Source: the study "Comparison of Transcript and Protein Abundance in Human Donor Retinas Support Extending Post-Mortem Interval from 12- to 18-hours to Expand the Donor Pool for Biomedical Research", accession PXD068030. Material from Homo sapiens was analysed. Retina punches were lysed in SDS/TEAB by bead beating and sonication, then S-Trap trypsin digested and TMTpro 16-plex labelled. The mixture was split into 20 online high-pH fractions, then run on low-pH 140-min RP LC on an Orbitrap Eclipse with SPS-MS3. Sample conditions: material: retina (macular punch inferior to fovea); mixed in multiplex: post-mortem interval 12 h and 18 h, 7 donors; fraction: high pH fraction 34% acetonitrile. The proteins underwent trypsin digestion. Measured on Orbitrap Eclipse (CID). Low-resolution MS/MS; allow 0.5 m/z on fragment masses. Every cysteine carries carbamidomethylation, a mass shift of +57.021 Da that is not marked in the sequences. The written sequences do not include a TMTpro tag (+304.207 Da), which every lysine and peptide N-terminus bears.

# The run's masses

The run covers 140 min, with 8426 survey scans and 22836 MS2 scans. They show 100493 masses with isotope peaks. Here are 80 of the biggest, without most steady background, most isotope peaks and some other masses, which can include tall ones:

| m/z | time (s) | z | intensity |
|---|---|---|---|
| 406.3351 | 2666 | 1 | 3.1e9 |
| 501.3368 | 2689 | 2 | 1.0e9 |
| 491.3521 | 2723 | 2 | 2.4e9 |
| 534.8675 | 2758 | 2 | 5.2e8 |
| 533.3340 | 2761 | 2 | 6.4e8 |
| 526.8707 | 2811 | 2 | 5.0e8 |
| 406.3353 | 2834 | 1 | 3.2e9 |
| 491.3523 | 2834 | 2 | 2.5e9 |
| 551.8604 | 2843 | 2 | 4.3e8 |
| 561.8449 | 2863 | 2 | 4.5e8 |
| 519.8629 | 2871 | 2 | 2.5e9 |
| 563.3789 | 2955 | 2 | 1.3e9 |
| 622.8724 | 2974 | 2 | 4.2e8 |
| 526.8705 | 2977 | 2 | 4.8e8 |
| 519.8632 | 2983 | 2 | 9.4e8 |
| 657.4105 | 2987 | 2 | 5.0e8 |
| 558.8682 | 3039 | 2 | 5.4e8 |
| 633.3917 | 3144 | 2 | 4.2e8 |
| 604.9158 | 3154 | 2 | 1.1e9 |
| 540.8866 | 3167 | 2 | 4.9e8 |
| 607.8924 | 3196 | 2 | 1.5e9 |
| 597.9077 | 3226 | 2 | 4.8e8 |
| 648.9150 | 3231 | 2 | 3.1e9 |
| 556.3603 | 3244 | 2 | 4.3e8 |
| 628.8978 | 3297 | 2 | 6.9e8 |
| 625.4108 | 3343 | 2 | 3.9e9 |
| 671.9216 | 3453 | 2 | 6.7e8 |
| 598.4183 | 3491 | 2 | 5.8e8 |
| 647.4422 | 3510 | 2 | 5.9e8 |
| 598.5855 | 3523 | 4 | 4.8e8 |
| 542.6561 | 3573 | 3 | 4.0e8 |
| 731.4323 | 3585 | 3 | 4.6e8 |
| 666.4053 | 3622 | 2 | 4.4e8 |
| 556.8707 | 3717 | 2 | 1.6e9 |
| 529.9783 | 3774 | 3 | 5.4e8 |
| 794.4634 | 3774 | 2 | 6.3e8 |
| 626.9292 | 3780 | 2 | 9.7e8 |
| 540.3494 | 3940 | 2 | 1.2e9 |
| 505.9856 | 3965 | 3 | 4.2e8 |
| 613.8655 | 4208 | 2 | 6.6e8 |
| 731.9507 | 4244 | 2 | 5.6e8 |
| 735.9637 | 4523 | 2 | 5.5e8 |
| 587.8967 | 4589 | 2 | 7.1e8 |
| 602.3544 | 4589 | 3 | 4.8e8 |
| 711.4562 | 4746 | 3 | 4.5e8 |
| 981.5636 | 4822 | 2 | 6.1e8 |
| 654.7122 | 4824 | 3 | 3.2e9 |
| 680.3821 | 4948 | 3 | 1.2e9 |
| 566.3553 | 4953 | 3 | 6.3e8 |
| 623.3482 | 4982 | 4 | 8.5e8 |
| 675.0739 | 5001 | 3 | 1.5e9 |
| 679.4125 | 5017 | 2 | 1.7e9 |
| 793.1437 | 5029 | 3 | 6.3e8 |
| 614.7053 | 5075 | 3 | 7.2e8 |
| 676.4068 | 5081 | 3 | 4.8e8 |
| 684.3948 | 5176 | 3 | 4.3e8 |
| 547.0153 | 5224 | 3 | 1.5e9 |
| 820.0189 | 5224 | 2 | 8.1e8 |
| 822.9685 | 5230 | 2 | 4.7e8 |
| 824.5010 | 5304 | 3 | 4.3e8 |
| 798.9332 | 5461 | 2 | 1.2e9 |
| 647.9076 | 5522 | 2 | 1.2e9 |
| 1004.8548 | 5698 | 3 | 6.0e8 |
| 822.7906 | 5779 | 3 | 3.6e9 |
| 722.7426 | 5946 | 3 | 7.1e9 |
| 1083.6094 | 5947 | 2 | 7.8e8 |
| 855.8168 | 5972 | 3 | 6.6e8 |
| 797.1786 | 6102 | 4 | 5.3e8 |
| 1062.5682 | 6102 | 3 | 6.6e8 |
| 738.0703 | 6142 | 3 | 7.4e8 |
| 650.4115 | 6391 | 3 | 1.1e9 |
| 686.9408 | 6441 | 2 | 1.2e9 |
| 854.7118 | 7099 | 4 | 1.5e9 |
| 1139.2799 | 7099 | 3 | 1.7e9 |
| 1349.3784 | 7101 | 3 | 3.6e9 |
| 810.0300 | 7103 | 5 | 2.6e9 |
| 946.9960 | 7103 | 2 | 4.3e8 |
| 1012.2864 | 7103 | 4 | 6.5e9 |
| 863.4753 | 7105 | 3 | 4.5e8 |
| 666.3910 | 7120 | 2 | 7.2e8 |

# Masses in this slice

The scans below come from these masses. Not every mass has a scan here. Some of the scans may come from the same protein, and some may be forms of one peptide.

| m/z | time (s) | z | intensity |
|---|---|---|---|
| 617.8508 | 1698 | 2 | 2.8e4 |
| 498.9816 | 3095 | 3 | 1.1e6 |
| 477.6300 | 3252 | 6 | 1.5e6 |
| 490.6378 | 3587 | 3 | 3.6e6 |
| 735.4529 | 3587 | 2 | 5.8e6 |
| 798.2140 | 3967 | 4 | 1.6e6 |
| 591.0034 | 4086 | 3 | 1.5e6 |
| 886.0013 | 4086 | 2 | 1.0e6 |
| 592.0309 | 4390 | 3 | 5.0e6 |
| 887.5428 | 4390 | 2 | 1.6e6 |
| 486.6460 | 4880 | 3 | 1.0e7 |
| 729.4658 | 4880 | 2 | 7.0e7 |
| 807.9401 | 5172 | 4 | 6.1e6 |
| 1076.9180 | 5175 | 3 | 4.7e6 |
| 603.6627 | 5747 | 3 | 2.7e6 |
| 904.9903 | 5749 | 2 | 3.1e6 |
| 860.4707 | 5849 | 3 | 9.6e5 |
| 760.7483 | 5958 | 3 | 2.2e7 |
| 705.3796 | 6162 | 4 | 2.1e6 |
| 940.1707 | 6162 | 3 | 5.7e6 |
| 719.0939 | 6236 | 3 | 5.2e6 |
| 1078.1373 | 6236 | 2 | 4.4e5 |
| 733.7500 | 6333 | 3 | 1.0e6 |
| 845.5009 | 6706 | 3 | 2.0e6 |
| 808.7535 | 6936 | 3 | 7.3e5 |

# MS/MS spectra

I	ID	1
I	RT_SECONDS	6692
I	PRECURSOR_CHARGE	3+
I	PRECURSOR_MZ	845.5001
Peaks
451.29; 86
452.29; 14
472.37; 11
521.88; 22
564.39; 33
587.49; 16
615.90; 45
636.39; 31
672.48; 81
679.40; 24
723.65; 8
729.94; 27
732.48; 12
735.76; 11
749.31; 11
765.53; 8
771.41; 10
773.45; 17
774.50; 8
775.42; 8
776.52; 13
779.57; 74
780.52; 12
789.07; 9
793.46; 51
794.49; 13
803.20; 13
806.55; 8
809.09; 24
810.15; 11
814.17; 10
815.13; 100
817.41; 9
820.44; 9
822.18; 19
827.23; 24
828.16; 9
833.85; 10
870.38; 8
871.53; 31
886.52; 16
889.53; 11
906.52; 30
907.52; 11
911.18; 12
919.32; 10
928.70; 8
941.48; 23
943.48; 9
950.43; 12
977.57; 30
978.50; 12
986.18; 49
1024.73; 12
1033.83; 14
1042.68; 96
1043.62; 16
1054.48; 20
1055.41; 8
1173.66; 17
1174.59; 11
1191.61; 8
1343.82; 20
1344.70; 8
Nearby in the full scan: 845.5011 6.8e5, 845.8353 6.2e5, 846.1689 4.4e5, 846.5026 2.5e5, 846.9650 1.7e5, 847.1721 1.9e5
Potential peptides:
#1 NQLILGVMGIDVALNDIK (0.99)
From: Voltage-dependent calcium channel subunit alpha-2/delta-2 (CACNA2D2, Q9NY47)
Marked peaks: y(1) (451.29), y(1) isotope (452.29), y(2) (564.39), b(9)++ (615.90), b(10)++ (672.48), y(3) (679.40), b(11)++ (729.94), b(4) (773.45), b(4) isotope (774.50), b(12)++ (779.57), y(4) (793.46), y(4) isotope (794.49), b(13)++ (815.13), b(14)++ (871.53), b(5) (886.52), y(5)-NH3 (889.53), y(5) (906.52), y(5) isotope (907.52), b(15)++ (928.70), b(6) (943.48), y(6) (977.57), y(6) isotope (978.50), b(16)++ (986.18), b(7) or b(17)++ (1042.68), b(8) (1173.66), y(8) (1191.61), b(10) (1343.82), b(10) isotope (1344.70)

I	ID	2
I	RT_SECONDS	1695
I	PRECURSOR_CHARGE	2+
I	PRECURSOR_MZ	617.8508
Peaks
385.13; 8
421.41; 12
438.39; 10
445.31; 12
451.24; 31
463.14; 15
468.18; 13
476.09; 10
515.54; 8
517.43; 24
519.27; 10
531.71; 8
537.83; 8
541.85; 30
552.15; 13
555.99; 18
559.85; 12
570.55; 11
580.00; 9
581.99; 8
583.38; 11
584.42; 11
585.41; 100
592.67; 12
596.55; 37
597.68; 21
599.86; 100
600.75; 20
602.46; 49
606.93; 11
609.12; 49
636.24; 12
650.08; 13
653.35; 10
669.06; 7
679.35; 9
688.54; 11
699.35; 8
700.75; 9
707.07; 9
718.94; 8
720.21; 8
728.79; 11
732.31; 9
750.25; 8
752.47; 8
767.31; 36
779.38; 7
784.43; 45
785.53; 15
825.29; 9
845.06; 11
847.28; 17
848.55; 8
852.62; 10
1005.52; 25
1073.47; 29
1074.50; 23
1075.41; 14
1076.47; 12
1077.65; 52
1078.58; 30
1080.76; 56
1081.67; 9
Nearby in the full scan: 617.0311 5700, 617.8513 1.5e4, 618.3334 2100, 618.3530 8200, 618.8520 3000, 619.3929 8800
Potential peptides: no peptide assigned

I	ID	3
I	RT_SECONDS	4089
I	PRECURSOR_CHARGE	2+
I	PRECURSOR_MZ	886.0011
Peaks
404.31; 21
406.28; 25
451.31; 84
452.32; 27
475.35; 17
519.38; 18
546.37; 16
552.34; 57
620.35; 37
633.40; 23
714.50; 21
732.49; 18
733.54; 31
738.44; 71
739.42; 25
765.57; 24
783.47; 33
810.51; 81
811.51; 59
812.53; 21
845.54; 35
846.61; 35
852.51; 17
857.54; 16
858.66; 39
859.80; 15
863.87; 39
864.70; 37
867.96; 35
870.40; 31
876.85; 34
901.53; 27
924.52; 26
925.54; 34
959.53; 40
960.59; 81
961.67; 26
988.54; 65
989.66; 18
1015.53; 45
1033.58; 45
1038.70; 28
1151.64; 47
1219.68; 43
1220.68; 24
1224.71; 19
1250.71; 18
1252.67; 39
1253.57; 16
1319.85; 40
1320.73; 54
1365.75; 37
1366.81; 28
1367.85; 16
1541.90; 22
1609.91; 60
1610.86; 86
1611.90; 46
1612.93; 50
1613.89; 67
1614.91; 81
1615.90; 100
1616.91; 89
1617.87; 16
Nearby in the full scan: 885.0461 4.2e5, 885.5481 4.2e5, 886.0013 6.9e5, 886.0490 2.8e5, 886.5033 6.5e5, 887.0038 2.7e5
Potential peptides:
#1 TLTYSYWTK (0.99)
From: Neuroplastin (NPTN, Q9Y639)
Marked peaks: b(1) (406.28), y(1) (451.31), y(1) isotope (452.32), b(2) (519.38), y(2) (552.34), b(3) (620.35), y(3) (738.44), y(3) isotope (739.42), b(4) (783.47), b(5)-H2O (852.51), b(5) (870.40), p-H2O++ (876.85), y(4) (901.53), y(5) (988.54), y(5) isotope (989.66), b(6)-H2O (1015.53), b(6) (1033.58), y(6) (1151.64), b(7) (1219.68), b(7) isotope (1220.68), y(7) (1252.67), y(7) isotope (1253.57), b(8) (1320.73), y(8) (1365.75), y(8) isotope (1366.81)

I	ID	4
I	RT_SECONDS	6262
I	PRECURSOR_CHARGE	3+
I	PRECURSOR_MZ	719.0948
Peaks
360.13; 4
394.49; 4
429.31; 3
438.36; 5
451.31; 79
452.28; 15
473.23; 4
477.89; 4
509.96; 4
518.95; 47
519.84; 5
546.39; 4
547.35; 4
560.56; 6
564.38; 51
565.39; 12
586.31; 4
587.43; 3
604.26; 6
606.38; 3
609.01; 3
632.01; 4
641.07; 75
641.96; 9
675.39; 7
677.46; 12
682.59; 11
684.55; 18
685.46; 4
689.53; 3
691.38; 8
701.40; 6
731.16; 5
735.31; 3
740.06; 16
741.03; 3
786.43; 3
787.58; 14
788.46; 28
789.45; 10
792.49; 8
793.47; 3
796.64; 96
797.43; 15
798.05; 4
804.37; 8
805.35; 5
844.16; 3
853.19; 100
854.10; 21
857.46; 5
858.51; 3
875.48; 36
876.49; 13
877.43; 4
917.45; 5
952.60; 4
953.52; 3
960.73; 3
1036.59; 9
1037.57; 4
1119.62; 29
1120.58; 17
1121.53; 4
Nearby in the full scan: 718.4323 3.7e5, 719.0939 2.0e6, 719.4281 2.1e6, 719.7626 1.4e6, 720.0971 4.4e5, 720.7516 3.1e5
Potential peptides:
#1 LEQISPFPFDLIK (0.99)
From: 2-oxoglutarate dehydrogenase-like, mitochondrial (OGDHL, Q9ULD0)
Marked peaks: y(1) (451.31), y(1) isotope (452.28), y(6)++ (518.95), y(2)-H2O (546.39), y(2) (564.38), y(2) isotope (565.39), y(8)++ (641.07), b(3) (675.39), y(3) (677.46), b(9)++ (682.59), y(9)++ (684.55), b(10)++ (740.06), b(11)-H2O++ (787.58), b(4) (788.46), b(4) isotope (789.45), y(4) (792.49), y(4) isotope (793.47), b(11)++ (796.64), b(12)++ (853.19), b(5)-H2O (857.46), b(5) (875.48), b(5) isotope (876.49), y(6) (1036.59), y(6) isotope (1037.57), b(7) (1119.62), b(7) isotope (1120.58)

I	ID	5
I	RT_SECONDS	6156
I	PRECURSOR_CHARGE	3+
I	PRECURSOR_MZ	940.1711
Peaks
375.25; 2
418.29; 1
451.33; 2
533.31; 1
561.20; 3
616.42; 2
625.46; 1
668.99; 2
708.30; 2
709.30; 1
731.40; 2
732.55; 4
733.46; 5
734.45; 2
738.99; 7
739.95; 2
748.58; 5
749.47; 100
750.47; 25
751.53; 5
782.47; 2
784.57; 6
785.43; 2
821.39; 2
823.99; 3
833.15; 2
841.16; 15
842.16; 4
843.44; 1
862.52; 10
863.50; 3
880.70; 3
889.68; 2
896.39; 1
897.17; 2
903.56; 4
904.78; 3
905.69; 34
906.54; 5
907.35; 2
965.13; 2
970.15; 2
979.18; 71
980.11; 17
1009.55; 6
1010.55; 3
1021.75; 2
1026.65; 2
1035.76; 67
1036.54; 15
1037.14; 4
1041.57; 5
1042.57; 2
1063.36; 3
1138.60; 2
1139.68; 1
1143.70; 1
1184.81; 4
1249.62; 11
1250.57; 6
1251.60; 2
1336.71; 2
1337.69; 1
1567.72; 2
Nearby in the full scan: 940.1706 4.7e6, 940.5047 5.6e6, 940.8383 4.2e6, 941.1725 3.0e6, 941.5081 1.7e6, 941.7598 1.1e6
Potential peptides:
#1 LDSLGLCSVSCALEFIPNSK (0.99)
From: Translational activator of cytochrome c oxidase 1 (TACO1, Q9BSH4)
Marked peaks: y(4)++ (375.25), b(1) (418.29), y(1) (451.33), b(2) (533.31), y(4)-H2O (731.40), b(4) (733.46), b(4) isotope (734.45), y(4) (749.47), y(4) isotope (750.47), b(12)++ (784.57), b(13)++ (841.16), y(5) (862.52), y(5) isotope (863.50), b(6) (903.56), b(14)++ (905.69), b(15)-H2O++ (970.15), b(15)++ (979.18), y(6) (1009.55), y(6) isotope (1010.55), b(16)++ (1035.76), y(7) (1138.60), y(7) isotope (1139.68), b(19)++ (1184.81), b(9) (1249.62), b(9) isotope (1250.57), b(10) (1336.71), b(10) isotope (1337.69)

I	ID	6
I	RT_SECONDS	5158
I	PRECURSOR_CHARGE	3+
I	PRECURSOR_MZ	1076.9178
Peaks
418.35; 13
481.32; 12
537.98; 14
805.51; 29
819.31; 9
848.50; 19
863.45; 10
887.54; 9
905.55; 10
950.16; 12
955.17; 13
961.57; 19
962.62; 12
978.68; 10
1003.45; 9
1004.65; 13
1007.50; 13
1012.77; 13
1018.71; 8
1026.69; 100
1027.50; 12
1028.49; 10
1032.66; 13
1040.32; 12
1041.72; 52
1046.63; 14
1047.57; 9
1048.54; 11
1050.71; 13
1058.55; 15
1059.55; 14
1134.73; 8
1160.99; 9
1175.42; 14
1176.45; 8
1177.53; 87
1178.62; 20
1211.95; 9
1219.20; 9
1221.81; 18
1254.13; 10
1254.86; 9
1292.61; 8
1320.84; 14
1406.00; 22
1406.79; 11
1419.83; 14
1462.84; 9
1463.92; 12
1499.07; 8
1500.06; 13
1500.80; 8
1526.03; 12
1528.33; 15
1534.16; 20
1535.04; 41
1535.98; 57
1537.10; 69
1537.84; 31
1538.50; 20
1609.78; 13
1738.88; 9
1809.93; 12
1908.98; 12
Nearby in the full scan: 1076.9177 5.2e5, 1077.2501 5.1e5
Potential peptides:
#1 LTNTNLLFVVAEKPLCSQCEAGR (0.99)
From: Voltage-dependent calcium channel subunit alpha-2/delta-2 (CACNA2D2, Q9NY47)
Marked peaks: b(1) (418.35), b(6)++ (481.32), y(11)++ (805.51), b(5) (848.50), y(13)++ (905.55), y(14)++ (955.17), b(6) (961.57), b(6) isotope (962.62), y(15)++ (1004.65), b(13)++ (1026.69), a(7) (1046.63), y(17)++ (1134.73), y(10) (1177.53), y(10) isotope (1178.62), b(16)++ (1211.95), b(8) (1221.81), b(9) (1320.84), b(10) (1419.83), b(20)++ (1463.92), y(11) (1609.78), y(12) (1738.88), y(13) (1809.93), y(14) (1908.98)

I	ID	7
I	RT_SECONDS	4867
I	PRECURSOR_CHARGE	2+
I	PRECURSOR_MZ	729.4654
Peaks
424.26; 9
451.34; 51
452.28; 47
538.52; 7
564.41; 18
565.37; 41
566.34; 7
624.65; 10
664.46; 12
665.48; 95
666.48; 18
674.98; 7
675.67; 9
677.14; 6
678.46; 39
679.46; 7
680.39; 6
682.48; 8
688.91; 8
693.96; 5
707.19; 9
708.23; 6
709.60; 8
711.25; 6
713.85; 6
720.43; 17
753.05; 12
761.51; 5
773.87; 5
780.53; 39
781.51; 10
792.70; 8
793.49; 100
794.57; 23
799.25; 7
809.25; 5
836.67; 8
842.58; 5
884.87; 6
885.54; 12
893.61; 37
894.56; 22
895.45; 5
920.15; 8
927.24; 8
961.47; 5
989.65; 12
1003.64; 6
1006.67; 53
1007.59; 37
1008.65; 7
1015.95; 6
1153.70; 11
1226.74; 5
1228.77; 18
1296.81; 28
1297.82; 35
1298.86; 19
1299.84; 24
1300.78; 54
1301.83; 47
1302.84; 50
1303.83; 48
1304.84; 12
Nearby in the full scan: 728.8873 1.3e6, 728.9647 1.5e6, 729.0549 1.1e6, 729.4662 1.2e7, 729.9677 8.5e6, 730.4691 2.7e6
Potential peptides:
#1 FLLDTLK (0.90)
#2 FILDTLK (0.10)
Leucine and isoleucine cannot be told apart here.
From: Bifunctional epoxide hydrolase 2 (EPHX2, P34913) (or a close relative)
Marked peaks (first sequence): a(1) (424.26), y(1) (451.34), y(2) (564.41), b(2) (565.37), b(2) isotope (566.34), y(3) (665.48), y(3) isotope (666.48), b(3) (678.46), b(3) isotope (679.46), p-H2O++ (720.43), y(4) (780.53), y(4) isotope (781.51), b(4) (793.49), b(4) isotope (794.57), y(5) (893.61), b(5) (894.56), b(5) isotope (895.45), b(6)-H2O or y(6)-NH3 (989.65), y(6) (1006.67)

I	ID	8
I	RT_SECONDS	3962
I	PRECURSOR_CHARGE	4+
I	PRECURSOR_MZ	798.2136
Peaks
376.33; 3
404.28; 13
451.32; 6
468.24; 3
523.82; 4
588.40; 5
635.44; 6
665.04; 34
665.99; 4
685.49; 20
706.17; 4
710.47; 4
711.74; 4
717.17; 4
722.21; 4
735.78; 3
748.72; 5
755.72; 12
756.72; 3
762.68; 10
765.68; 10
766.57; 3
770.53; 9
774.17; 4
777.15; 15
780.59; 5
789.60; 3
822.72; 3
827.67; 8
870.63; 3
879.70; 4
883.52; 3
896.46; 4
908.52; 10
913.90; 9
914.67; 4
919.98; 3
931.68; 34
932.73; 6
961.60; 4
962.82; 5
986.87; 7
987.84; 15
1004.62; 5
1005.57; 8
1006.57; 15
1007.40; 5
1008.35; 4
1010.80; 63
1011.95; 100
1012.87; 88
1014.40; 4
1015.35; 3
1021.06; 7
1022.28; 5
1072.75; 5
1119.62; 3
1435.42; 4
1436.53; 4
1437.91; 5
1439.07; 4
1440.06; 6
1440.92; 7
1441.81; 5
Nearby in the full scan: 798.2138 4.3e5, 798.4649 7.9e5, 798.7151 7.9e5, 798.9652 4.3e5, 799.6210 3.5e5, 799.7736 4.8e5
Potential peptides:
#1 YLESVKPFANQEEYKK (0.99)
From: Peroxisomal carnitine O-octanoyltransferase (CROT, Q9UKG9)
Marked peaks: y(1) (451.32), b(1) (468.24), b(6)++ (665.04), b(3) (710.47), y(11)+++ (765.68), b(9)++ (822.72), y(13)+++ (827.67), b(10)++ (879.70), y(2) (883.52), b(5) (896.46), y(15)+++ (908.52), b(15)+++ (913.90), y(10)++ (931.68), b(13)++ (1072.75)

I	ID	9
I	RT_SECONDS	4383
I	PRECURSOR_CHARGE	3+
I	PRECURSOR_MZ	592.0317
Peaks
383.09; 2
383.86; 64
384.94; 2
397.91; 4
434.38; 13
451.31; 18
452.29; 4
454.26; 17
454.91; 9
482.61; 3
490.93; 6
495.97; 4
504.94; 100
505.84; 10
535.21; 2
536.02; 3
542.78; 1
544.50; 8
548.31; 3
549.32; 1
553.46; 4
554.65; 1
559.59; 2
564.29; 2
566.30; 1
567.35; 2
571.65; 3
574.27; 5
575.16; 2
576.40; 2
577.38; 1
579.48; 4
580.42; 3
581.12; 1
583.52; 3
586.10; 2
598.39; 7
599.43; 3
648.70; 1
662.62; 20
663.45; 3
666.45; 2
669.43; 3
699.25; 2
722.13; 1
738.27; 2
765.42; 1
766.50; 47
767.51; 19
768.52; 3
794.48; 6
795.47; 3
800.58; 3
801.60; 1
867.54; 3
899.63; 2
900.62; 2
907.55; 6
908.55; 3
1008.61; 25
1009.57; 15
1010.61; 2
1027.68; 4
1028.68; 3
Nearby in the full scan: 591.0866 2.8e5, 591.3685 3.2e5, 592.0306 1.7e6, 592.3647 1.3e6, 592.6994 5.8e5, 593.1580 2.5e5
Potential peptides:
#1 YVVQITPAFK (0.99)
From: Putative nucleotidyltransferase MAB21L1 (MAB21L1, Q13394) (or a close relative)
Marked peaks: y(4)++ (383.86), y(5)++ (434.38), y(1) (451.31), y(1) isotope (452.29), b(5)++ (454.26), y(6)++ (490.93), b(6)++ (504.94), b(7)-H2O++ (544.50), b(7)++ (553.46), y(2) (598.39), y(2) isotope (599.43), b(9)++ (662.62), b(3) (666.45), y(3) (669.43), y(4) (766.50), y(4) isotope (767.51), b(4) (794.48), b(4) isotope (795.47), y(5) (867.54), b(5) (907.55), b(5) isotope (908.55), b(6) (1008.61), b(6) isotope (1009.57)

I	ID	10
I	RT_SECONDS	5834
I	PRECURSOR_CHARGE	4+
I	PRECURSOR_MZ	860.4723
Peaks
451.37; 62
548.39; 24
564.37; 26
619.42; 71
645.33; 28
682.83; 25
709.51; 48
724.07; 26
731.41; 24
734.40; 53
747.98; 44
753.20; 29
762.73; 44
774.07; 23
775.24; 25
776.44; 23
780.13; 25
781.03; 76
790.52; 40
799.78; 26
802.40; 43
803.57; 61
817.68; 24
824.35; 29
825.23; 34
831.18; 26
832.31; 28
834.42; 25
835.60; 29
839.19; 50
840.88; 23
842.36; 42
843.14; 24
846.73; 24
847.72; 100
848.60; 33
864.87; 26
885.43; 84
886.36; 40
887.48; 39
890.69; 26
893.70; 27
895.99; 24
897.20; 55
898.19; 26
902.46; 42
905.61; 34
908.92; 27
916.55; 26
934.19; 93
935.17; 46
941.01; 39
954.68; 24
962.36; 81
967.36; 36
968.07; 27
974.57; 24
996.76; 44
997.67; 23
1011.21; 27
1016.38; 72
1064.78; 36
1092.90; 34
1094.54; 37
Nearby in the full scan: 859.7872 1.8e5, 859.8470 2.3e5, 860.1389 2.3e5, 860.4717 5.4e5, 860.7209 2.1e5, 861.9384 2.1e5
Potential peptides:
#1 DYFGLLFQESPEQKNWLDPAK picked at isotope +1 (0.85)
From: Band 4.1-like protein 2 (EPB41L2, O43491)
Marked peaks: y(1) (451.37), y(3) (619.42), y(4) (734.40), b(10)++ (753.20), y(5) (847.72), y(5) isotope (848.60), y(12)++ (1011.21)

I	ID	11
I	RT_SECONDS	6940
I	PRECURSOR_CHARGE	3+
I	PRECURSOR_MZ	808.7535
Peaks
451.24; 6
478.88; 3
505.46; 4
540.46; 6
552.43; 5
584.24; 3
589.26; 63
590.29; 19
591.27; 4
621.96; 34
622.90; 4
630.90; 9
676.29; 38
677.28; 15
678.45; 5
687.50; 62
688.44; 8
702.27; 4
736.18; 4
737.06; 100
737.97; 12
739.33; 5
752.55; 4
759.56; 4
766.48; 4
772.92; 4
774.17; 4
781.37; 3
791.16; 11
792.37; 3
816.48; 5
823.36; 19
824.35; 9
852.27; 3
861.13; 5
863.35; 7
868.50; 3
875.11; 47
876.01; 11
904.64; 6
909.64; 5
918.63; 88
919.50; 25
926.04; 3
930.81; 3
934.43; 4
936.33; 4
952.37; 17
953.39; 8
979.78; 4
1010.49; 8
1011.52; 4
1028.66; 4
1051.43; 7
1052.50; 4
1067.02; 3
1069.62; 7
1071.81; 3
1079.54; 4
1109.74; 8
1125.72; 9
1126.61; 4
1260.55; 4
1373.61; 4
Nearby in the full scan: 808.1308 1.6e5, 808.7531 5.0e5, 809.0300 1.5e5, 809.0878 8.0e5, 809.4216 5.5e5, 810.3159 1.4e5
Potential peptides:
#1 SAATDIFSYLVEFSPSMVR (0.90)
From: Serine/threonine-protein phosphatase 4 regulatory subunit 3B (PPP4R3B, Q5MIZ7)
Marked peaks: y(5) (589.26), y(5) isotope (590.29), b(9)-H2O++ (621.96), b(9)++ (630.90), y(6) (676.29), y(6) isotope (677.28), b(10)++ (687.50), b(11)++ (737.06), y(13)++ (781.37), y(7) (823.36), y(7) isotope (824.35), b(6) (863.35), b(13)++ (875.11), b(14)++ (918.63), y(8)-H2O (934.43), y(8) (952.37), y(8) isotope (953.39), b(7) or b(16)++ (1010.49), y(9) (1051.43), y(9) isotope (1052.50), b(17)-H2O++ (1067.02), b(8)-H2O (1079.54), b(18)++ (1125.72), b(9) (1260.55), b(10) (1373.61)

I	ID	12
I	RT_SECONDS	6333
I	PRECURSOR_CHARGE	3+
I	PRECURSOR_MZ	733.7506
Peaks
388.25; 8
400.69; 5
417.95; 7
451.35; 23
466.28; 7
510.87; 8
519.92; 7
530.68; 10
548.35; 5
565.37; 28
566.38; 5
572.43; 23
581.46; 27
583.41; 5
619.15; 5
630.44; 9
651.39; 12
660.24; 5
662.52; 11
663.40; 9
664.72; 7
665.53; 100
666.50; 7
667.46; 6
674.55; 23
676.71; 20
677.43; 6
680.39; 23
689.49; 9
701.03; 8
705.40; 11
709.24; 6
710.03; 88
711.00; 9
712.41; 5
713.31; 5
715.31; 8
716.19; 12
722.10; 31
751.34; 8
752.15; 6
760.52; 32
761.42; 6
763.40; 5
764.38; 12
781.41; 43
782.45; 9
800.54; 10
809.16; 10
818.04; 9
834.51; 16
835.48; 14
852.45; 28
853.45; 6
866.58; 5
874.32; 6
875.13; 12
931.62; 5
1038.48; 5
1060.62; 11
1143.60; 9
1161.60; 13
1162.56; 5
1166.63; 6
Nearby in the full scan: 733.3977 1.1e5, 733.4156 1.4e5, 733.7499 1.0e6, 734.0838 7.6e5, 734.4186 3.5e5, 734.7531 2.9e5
Potential peptides:
#1 IVLVAMETWATDNK (0.99)
From: Disintegrin and metalloproteinase domain-containing protein 22 (ADAM22, Q9P0K1)
Marked peaks: y(1) (451.35), y(6)++ (519.92), b(7)++ (530.68), y(2)-NH3 (548.35), y(2) (565.37), y(2) isotope (566.38), b(8)-H2O++ (572.43), b(8)++ (581.46), b(3) (630.44), b(9)-H2O++ (665.53), b(9)++ (674.55), y(3) (680.39), b(10)++ (710.03), b(11)++ (760.52), y(4)-H2O (763.40), y(4)-NH3 (764.38), y(4) (781.41), y(4) isotope (782.45), b(5) (800.54), b(12)-H2O++ (809.16), b(12)++ (818.04), y(5)-H2O (834.51), y(5) (852.45), y(5) isotope (853.45), b(13)++ (875.13), b(6) (931.62), y(6) (1038.48), b(7) (1060.62), b(8) (1161.60), b(8) isotope (1162.56)

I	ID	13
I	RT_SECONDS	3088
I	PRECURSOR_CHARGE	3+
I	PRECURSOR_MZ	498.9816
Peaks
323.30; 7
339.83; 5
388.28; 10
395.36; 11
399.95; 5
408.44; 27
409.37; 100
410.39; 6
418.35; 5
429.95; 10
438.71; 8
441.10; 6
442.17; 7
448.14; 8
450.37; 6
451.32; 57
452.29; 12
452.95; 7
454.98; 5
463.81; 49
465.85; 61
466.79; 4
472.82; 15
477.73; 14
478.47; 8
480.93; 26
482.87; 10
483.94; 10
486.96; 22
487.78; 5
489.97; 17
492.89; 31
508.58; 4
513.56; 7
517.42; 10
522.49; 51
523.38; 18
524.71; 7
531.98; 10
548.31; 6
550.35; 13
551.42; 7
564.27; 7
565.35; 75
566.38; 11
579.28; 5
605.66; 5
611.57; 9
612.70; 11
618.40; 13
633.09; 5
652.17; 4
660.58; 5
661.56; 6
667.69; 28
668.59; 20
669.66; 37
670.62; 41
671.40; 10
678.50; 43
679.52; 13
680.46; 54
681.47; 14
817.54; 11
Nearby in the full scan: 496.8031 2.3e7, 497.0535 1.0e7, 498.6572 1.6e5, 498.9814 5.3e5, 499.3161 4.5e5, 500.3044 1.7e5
Potential peptides:
#1 LVYHLNK (0.99)
From: Putative nucleotidyltransferase MAB21L1 (MAB21L1, Q13394)
Marked peaks: y(4)++ (408.44), b(4)++ (409.37), b(1) (418.35), y(1) (451.32), y(1) isotope (452.29), b(5)++ (465.85), y(5)++ (489.97), b(2) (517.42), y(2)-NH3 (548.31), y(2) (565.35), y(2) isotope (566.38), y(3) (678.50), y(3) isotope (679.52), b(3) (680.46), b(3) isotope (681.47), b(4) (817.54)

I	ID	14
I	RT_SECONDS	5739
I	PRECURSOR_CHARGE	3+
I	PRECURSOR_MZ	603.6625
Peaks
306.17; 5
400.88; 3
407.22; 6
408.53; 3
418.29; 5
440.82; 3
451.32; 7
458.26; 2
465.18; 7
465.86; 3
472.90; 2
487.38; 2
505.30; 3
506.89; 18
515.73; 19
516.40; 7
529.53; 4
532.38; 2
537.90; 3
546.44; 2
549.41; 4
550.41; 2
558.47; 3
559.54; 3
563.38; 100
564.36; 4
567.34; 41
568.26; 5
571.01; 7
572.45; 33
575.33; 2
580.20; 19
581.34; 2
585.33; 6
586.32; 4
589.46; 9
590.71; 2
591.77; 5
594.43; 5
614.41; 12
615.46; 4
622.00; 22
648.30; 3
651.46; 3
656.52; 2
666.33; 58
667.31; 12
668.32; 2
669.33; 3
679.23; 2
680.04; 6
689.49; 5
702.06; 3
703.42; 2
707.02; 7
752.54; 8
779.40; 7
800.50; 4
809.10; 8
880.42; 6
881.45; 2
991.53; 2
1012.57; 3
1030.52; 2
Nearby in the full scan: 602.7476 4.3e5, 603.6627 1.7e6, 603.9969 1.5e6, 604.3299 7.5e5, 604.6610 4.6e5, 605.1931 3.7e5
Potential peptides:
#1 LPVWETIVCTMR (0.99)
From: AH receptor-interacting protein (AIP, O00170)
Marked peaks: y(2) (306.17), y(3) (407.22), b(1) (418.29), y(7)++ (440.82), y(8)++ (505.30), b(6)-H2O++ (506.89), b(6)++ (515.73), b(7)-H2O++ (563.38), y(4) (567.34), y(4) isotope (568.26), b(7)++ (572.45), y(9)-H2O++ (589.46), b(3) (614.41), b(3) isotope (615.46), b(8)++ (622.00), y(5) (666.33), y(5) isotope (667.31), y(6) (779.40), b(4) (800.50), y(7) (880.42), y(7) isotope (881.45), y(8)-H2O (991.53), b(6)-H2O (1012.57), b(6) (1030.52)

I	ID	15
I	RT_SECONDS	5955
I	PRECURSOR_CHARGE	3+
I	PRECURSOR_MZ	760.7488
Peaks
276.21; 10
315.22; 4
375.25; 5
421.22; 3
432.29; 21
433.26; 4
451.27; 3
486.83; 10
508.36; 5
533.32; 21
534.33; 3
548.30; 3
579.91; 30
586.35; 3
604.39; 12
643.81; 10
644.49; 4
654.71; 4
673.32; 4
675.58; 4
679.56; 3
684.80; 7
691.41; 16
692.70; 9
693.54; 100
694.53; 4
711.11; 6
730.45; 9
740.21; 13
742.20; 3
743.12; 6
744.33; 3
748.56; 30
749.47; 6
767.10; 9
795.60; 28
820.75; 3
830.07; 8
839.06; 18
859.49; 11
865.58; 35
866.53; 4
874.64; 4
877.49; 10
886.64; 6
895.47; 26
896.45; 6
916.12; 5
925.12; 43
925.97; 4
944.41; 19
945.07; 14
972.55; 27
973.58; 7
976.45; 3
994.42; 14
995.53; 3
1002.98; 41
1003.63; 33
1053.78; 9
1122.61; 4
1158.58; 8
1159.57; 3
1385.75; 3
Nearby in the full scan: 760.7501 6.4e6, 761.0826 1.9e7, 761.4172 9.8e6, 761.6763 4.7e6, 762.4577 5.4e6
Potential peptides:
#1 QDPTLLWQVFGSATGVTR (0.99)
From: Voltage-dependent calcium channel subunit alpha-2/delta-2 (CACNA2D2, Q9NY47)
Marked peaks: y(2) (276.21), y(3) (375.25), y(4) (432.29), b(6)++ (486.83), y(5) (533.32), y(5) isotope (534.33), b(2) (548.30), b(7)++ (579.91), y(6)-H2O (586.35), y(6) (604.39), y(7)-H2O (673.32), y(7) (691.41), b(9)++ (693.54), y(8)-H2O (730.45), y(8) (748.56), y(8) isotope (749.47), b(10)++ (767.10), b(11)++ (795.60), b(12)-H2O++ (830.07), b(12)++ (839.06), b(5) (859.49), b(13)-H2O++ (865.58), b(13)++ (874.64), y(9)-H2O (877.49), y(9) (895.47), y(9) isotope (896.45), b(14)++ (925.12), b(6) (972.55), b(6) isotope (973.58), y(10) or b(16)-H2O++ (994.42), b(16)++ (1002.98), b(17)++ (1053.78), y(11) (1122.61), b(7) (1158.58), b(7) isotope (1159.57), b(9) (1385.75)

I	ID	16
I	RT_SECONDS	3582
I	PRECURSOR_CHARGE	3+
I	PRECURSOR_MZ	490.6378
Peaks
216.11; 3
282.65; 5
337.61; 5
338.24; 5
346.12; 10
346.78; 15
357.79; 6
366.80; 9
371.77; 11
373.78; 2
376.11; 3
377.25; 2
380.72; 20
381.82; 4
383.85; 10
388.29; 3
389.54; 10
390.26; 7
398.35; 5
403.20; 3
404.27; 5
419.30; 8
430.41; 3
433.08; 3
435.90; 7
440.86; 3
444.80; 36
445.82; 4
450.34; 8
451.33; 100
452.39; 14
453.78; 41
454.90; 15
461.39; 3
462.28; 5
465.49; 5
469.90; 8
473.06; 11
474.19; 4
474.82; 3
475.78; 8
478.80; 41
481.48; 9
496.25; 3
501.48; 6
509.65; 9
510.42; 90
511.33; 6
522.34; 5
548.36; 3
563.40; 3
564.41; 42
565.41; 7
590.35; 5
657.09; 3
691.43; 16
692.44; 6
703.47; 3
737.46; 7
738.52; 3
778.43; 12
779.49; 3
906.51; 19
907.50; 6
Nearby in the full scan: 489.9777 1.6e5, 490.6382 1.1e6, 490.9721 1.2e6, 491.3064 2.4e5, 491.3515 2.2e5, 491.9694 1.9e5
Potential peptides:
#1 VWTSQLK (0.90)
#2 FIQSAAPK (0.05)
More than one peptide fits the precursor and some of the fragments.
Marked peaks (first sequence): y(3)++ (346.78), b(4)-H2O++ (380.72), b(1) (404.27), y(5)++ (440.86), b(5)-H2O++ (444.80), y(1) (451.33), y(1) isotope (452.39), b(5)++ (453.78), b(6)++ (510.42), y(2) (564.41), y(2) isotope (565.41), b(2) (590.35), b(3) (691.43), b(4) (778.43), b(5) (906.51), b(5) isotope (907.50)

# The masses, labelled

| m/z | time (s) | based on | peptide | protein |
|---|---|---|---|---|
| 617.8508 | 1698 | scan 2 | unlabelled | - |
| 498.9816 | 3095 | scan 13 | LVYHLNK | MAB21L1 |
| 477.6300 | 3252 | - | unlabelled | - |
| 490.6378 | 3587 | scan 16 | VWTSQLK | - |
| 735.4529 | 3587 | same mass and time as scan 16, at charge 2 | VWTSQLK | - |
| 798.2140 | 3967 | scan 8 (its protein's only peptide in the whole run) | YLESVKPFANQEEYKK | CROT (rests on one peptide) |
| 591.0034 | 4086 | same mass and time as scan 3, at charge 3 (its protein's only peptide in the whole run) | TLTYSYWTK | NPTN (rests on one peptide) |
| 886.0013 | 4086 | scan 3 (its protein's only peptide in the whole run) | TLTYSYWTK | NPTN (rests on one peptide) |
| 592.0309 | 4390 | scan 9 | YVVQITPAFK | MAB21L1 (or a close relative) |
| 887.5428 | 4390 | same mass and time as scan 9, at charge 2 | YVVQITPAFK | MAB21L1 (or a close relative) |
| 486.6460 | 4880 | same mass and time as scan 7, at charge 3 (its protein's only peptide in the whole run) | FLLDTLK | EPHX2 (or a close relative) (rests on one peptide) |
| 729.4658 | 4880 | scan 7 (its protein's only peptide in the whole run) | FLLDTLK | EPHX2 (or a close relative) (rests on one peptide) |
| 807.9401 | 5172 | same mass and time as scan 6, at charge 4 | LTNTNLLFVVAEKPLCSQCEAGR | CACNA2D2 |
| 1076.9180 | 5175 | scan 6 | LTNTNLLFVVAEKPLCSQCEAGR | CACNA2D2 |
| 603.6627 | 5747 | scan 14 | LPVWETIVCTMR | AIP |
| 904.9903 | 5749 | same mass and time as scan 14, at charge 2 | LPVWETIVCTMR | AIP |
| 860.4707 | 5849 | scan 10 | DYFGLLFQESPEQKNWLDPAK picked at isotope +1 | EPB41L2 |
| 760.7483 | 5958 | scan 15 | QDPTLLWQVFGSATGVTR | CACNA2D2 |
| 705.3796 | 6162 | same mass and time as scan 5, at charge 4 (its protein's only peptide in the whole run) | LDSLGLCSVSCALEFIPNSK | TACO1 (rests on one peptide) |
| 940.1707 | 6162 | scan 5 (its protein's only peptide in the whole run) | LDSLGLCSVSCALEFIPNSK | TACO1 (rests on one peptide) |
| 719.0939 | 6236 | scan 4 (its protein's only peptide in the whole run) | LEQISPFPFDLIK | OGDHL (rests on one peptide) |
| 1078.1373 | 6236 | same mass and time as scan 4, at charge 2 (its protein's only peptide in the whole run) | LEQISPFPFDLIK | OGDHL (rests on one peptide) |
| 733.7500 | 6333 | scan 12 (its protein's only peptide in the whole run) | IVLVAMETWATDNK | ADAM22 (rests on one peptide) |
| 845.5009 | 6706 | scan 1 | NQLILGVMGIDVALNDIK | CACNA2D2 |
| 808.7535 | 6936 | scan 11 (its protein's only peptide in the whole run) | SAATDIFSYLVEFSPSMVR | PPP4R3B (rests on one peptide) |

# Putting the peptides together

- Scans 1, 6 and 15: 3 peptides of Voltage-dependent calcium channel subunit alpha-2/delta-2 (CACNA2D2, Q9NY47). These scans cover residues 241-258, 518-535 and 1047-1069 of its 1150 residues.
- Scans 9 and 13: 2 peptides of Putative nucleotidyltransferase MAB21L1 (MAB21L1, Q13394). These scans cover residues 8-14 and 166-175 of its 359 residues. 1 of the peptides could also come from a close relative.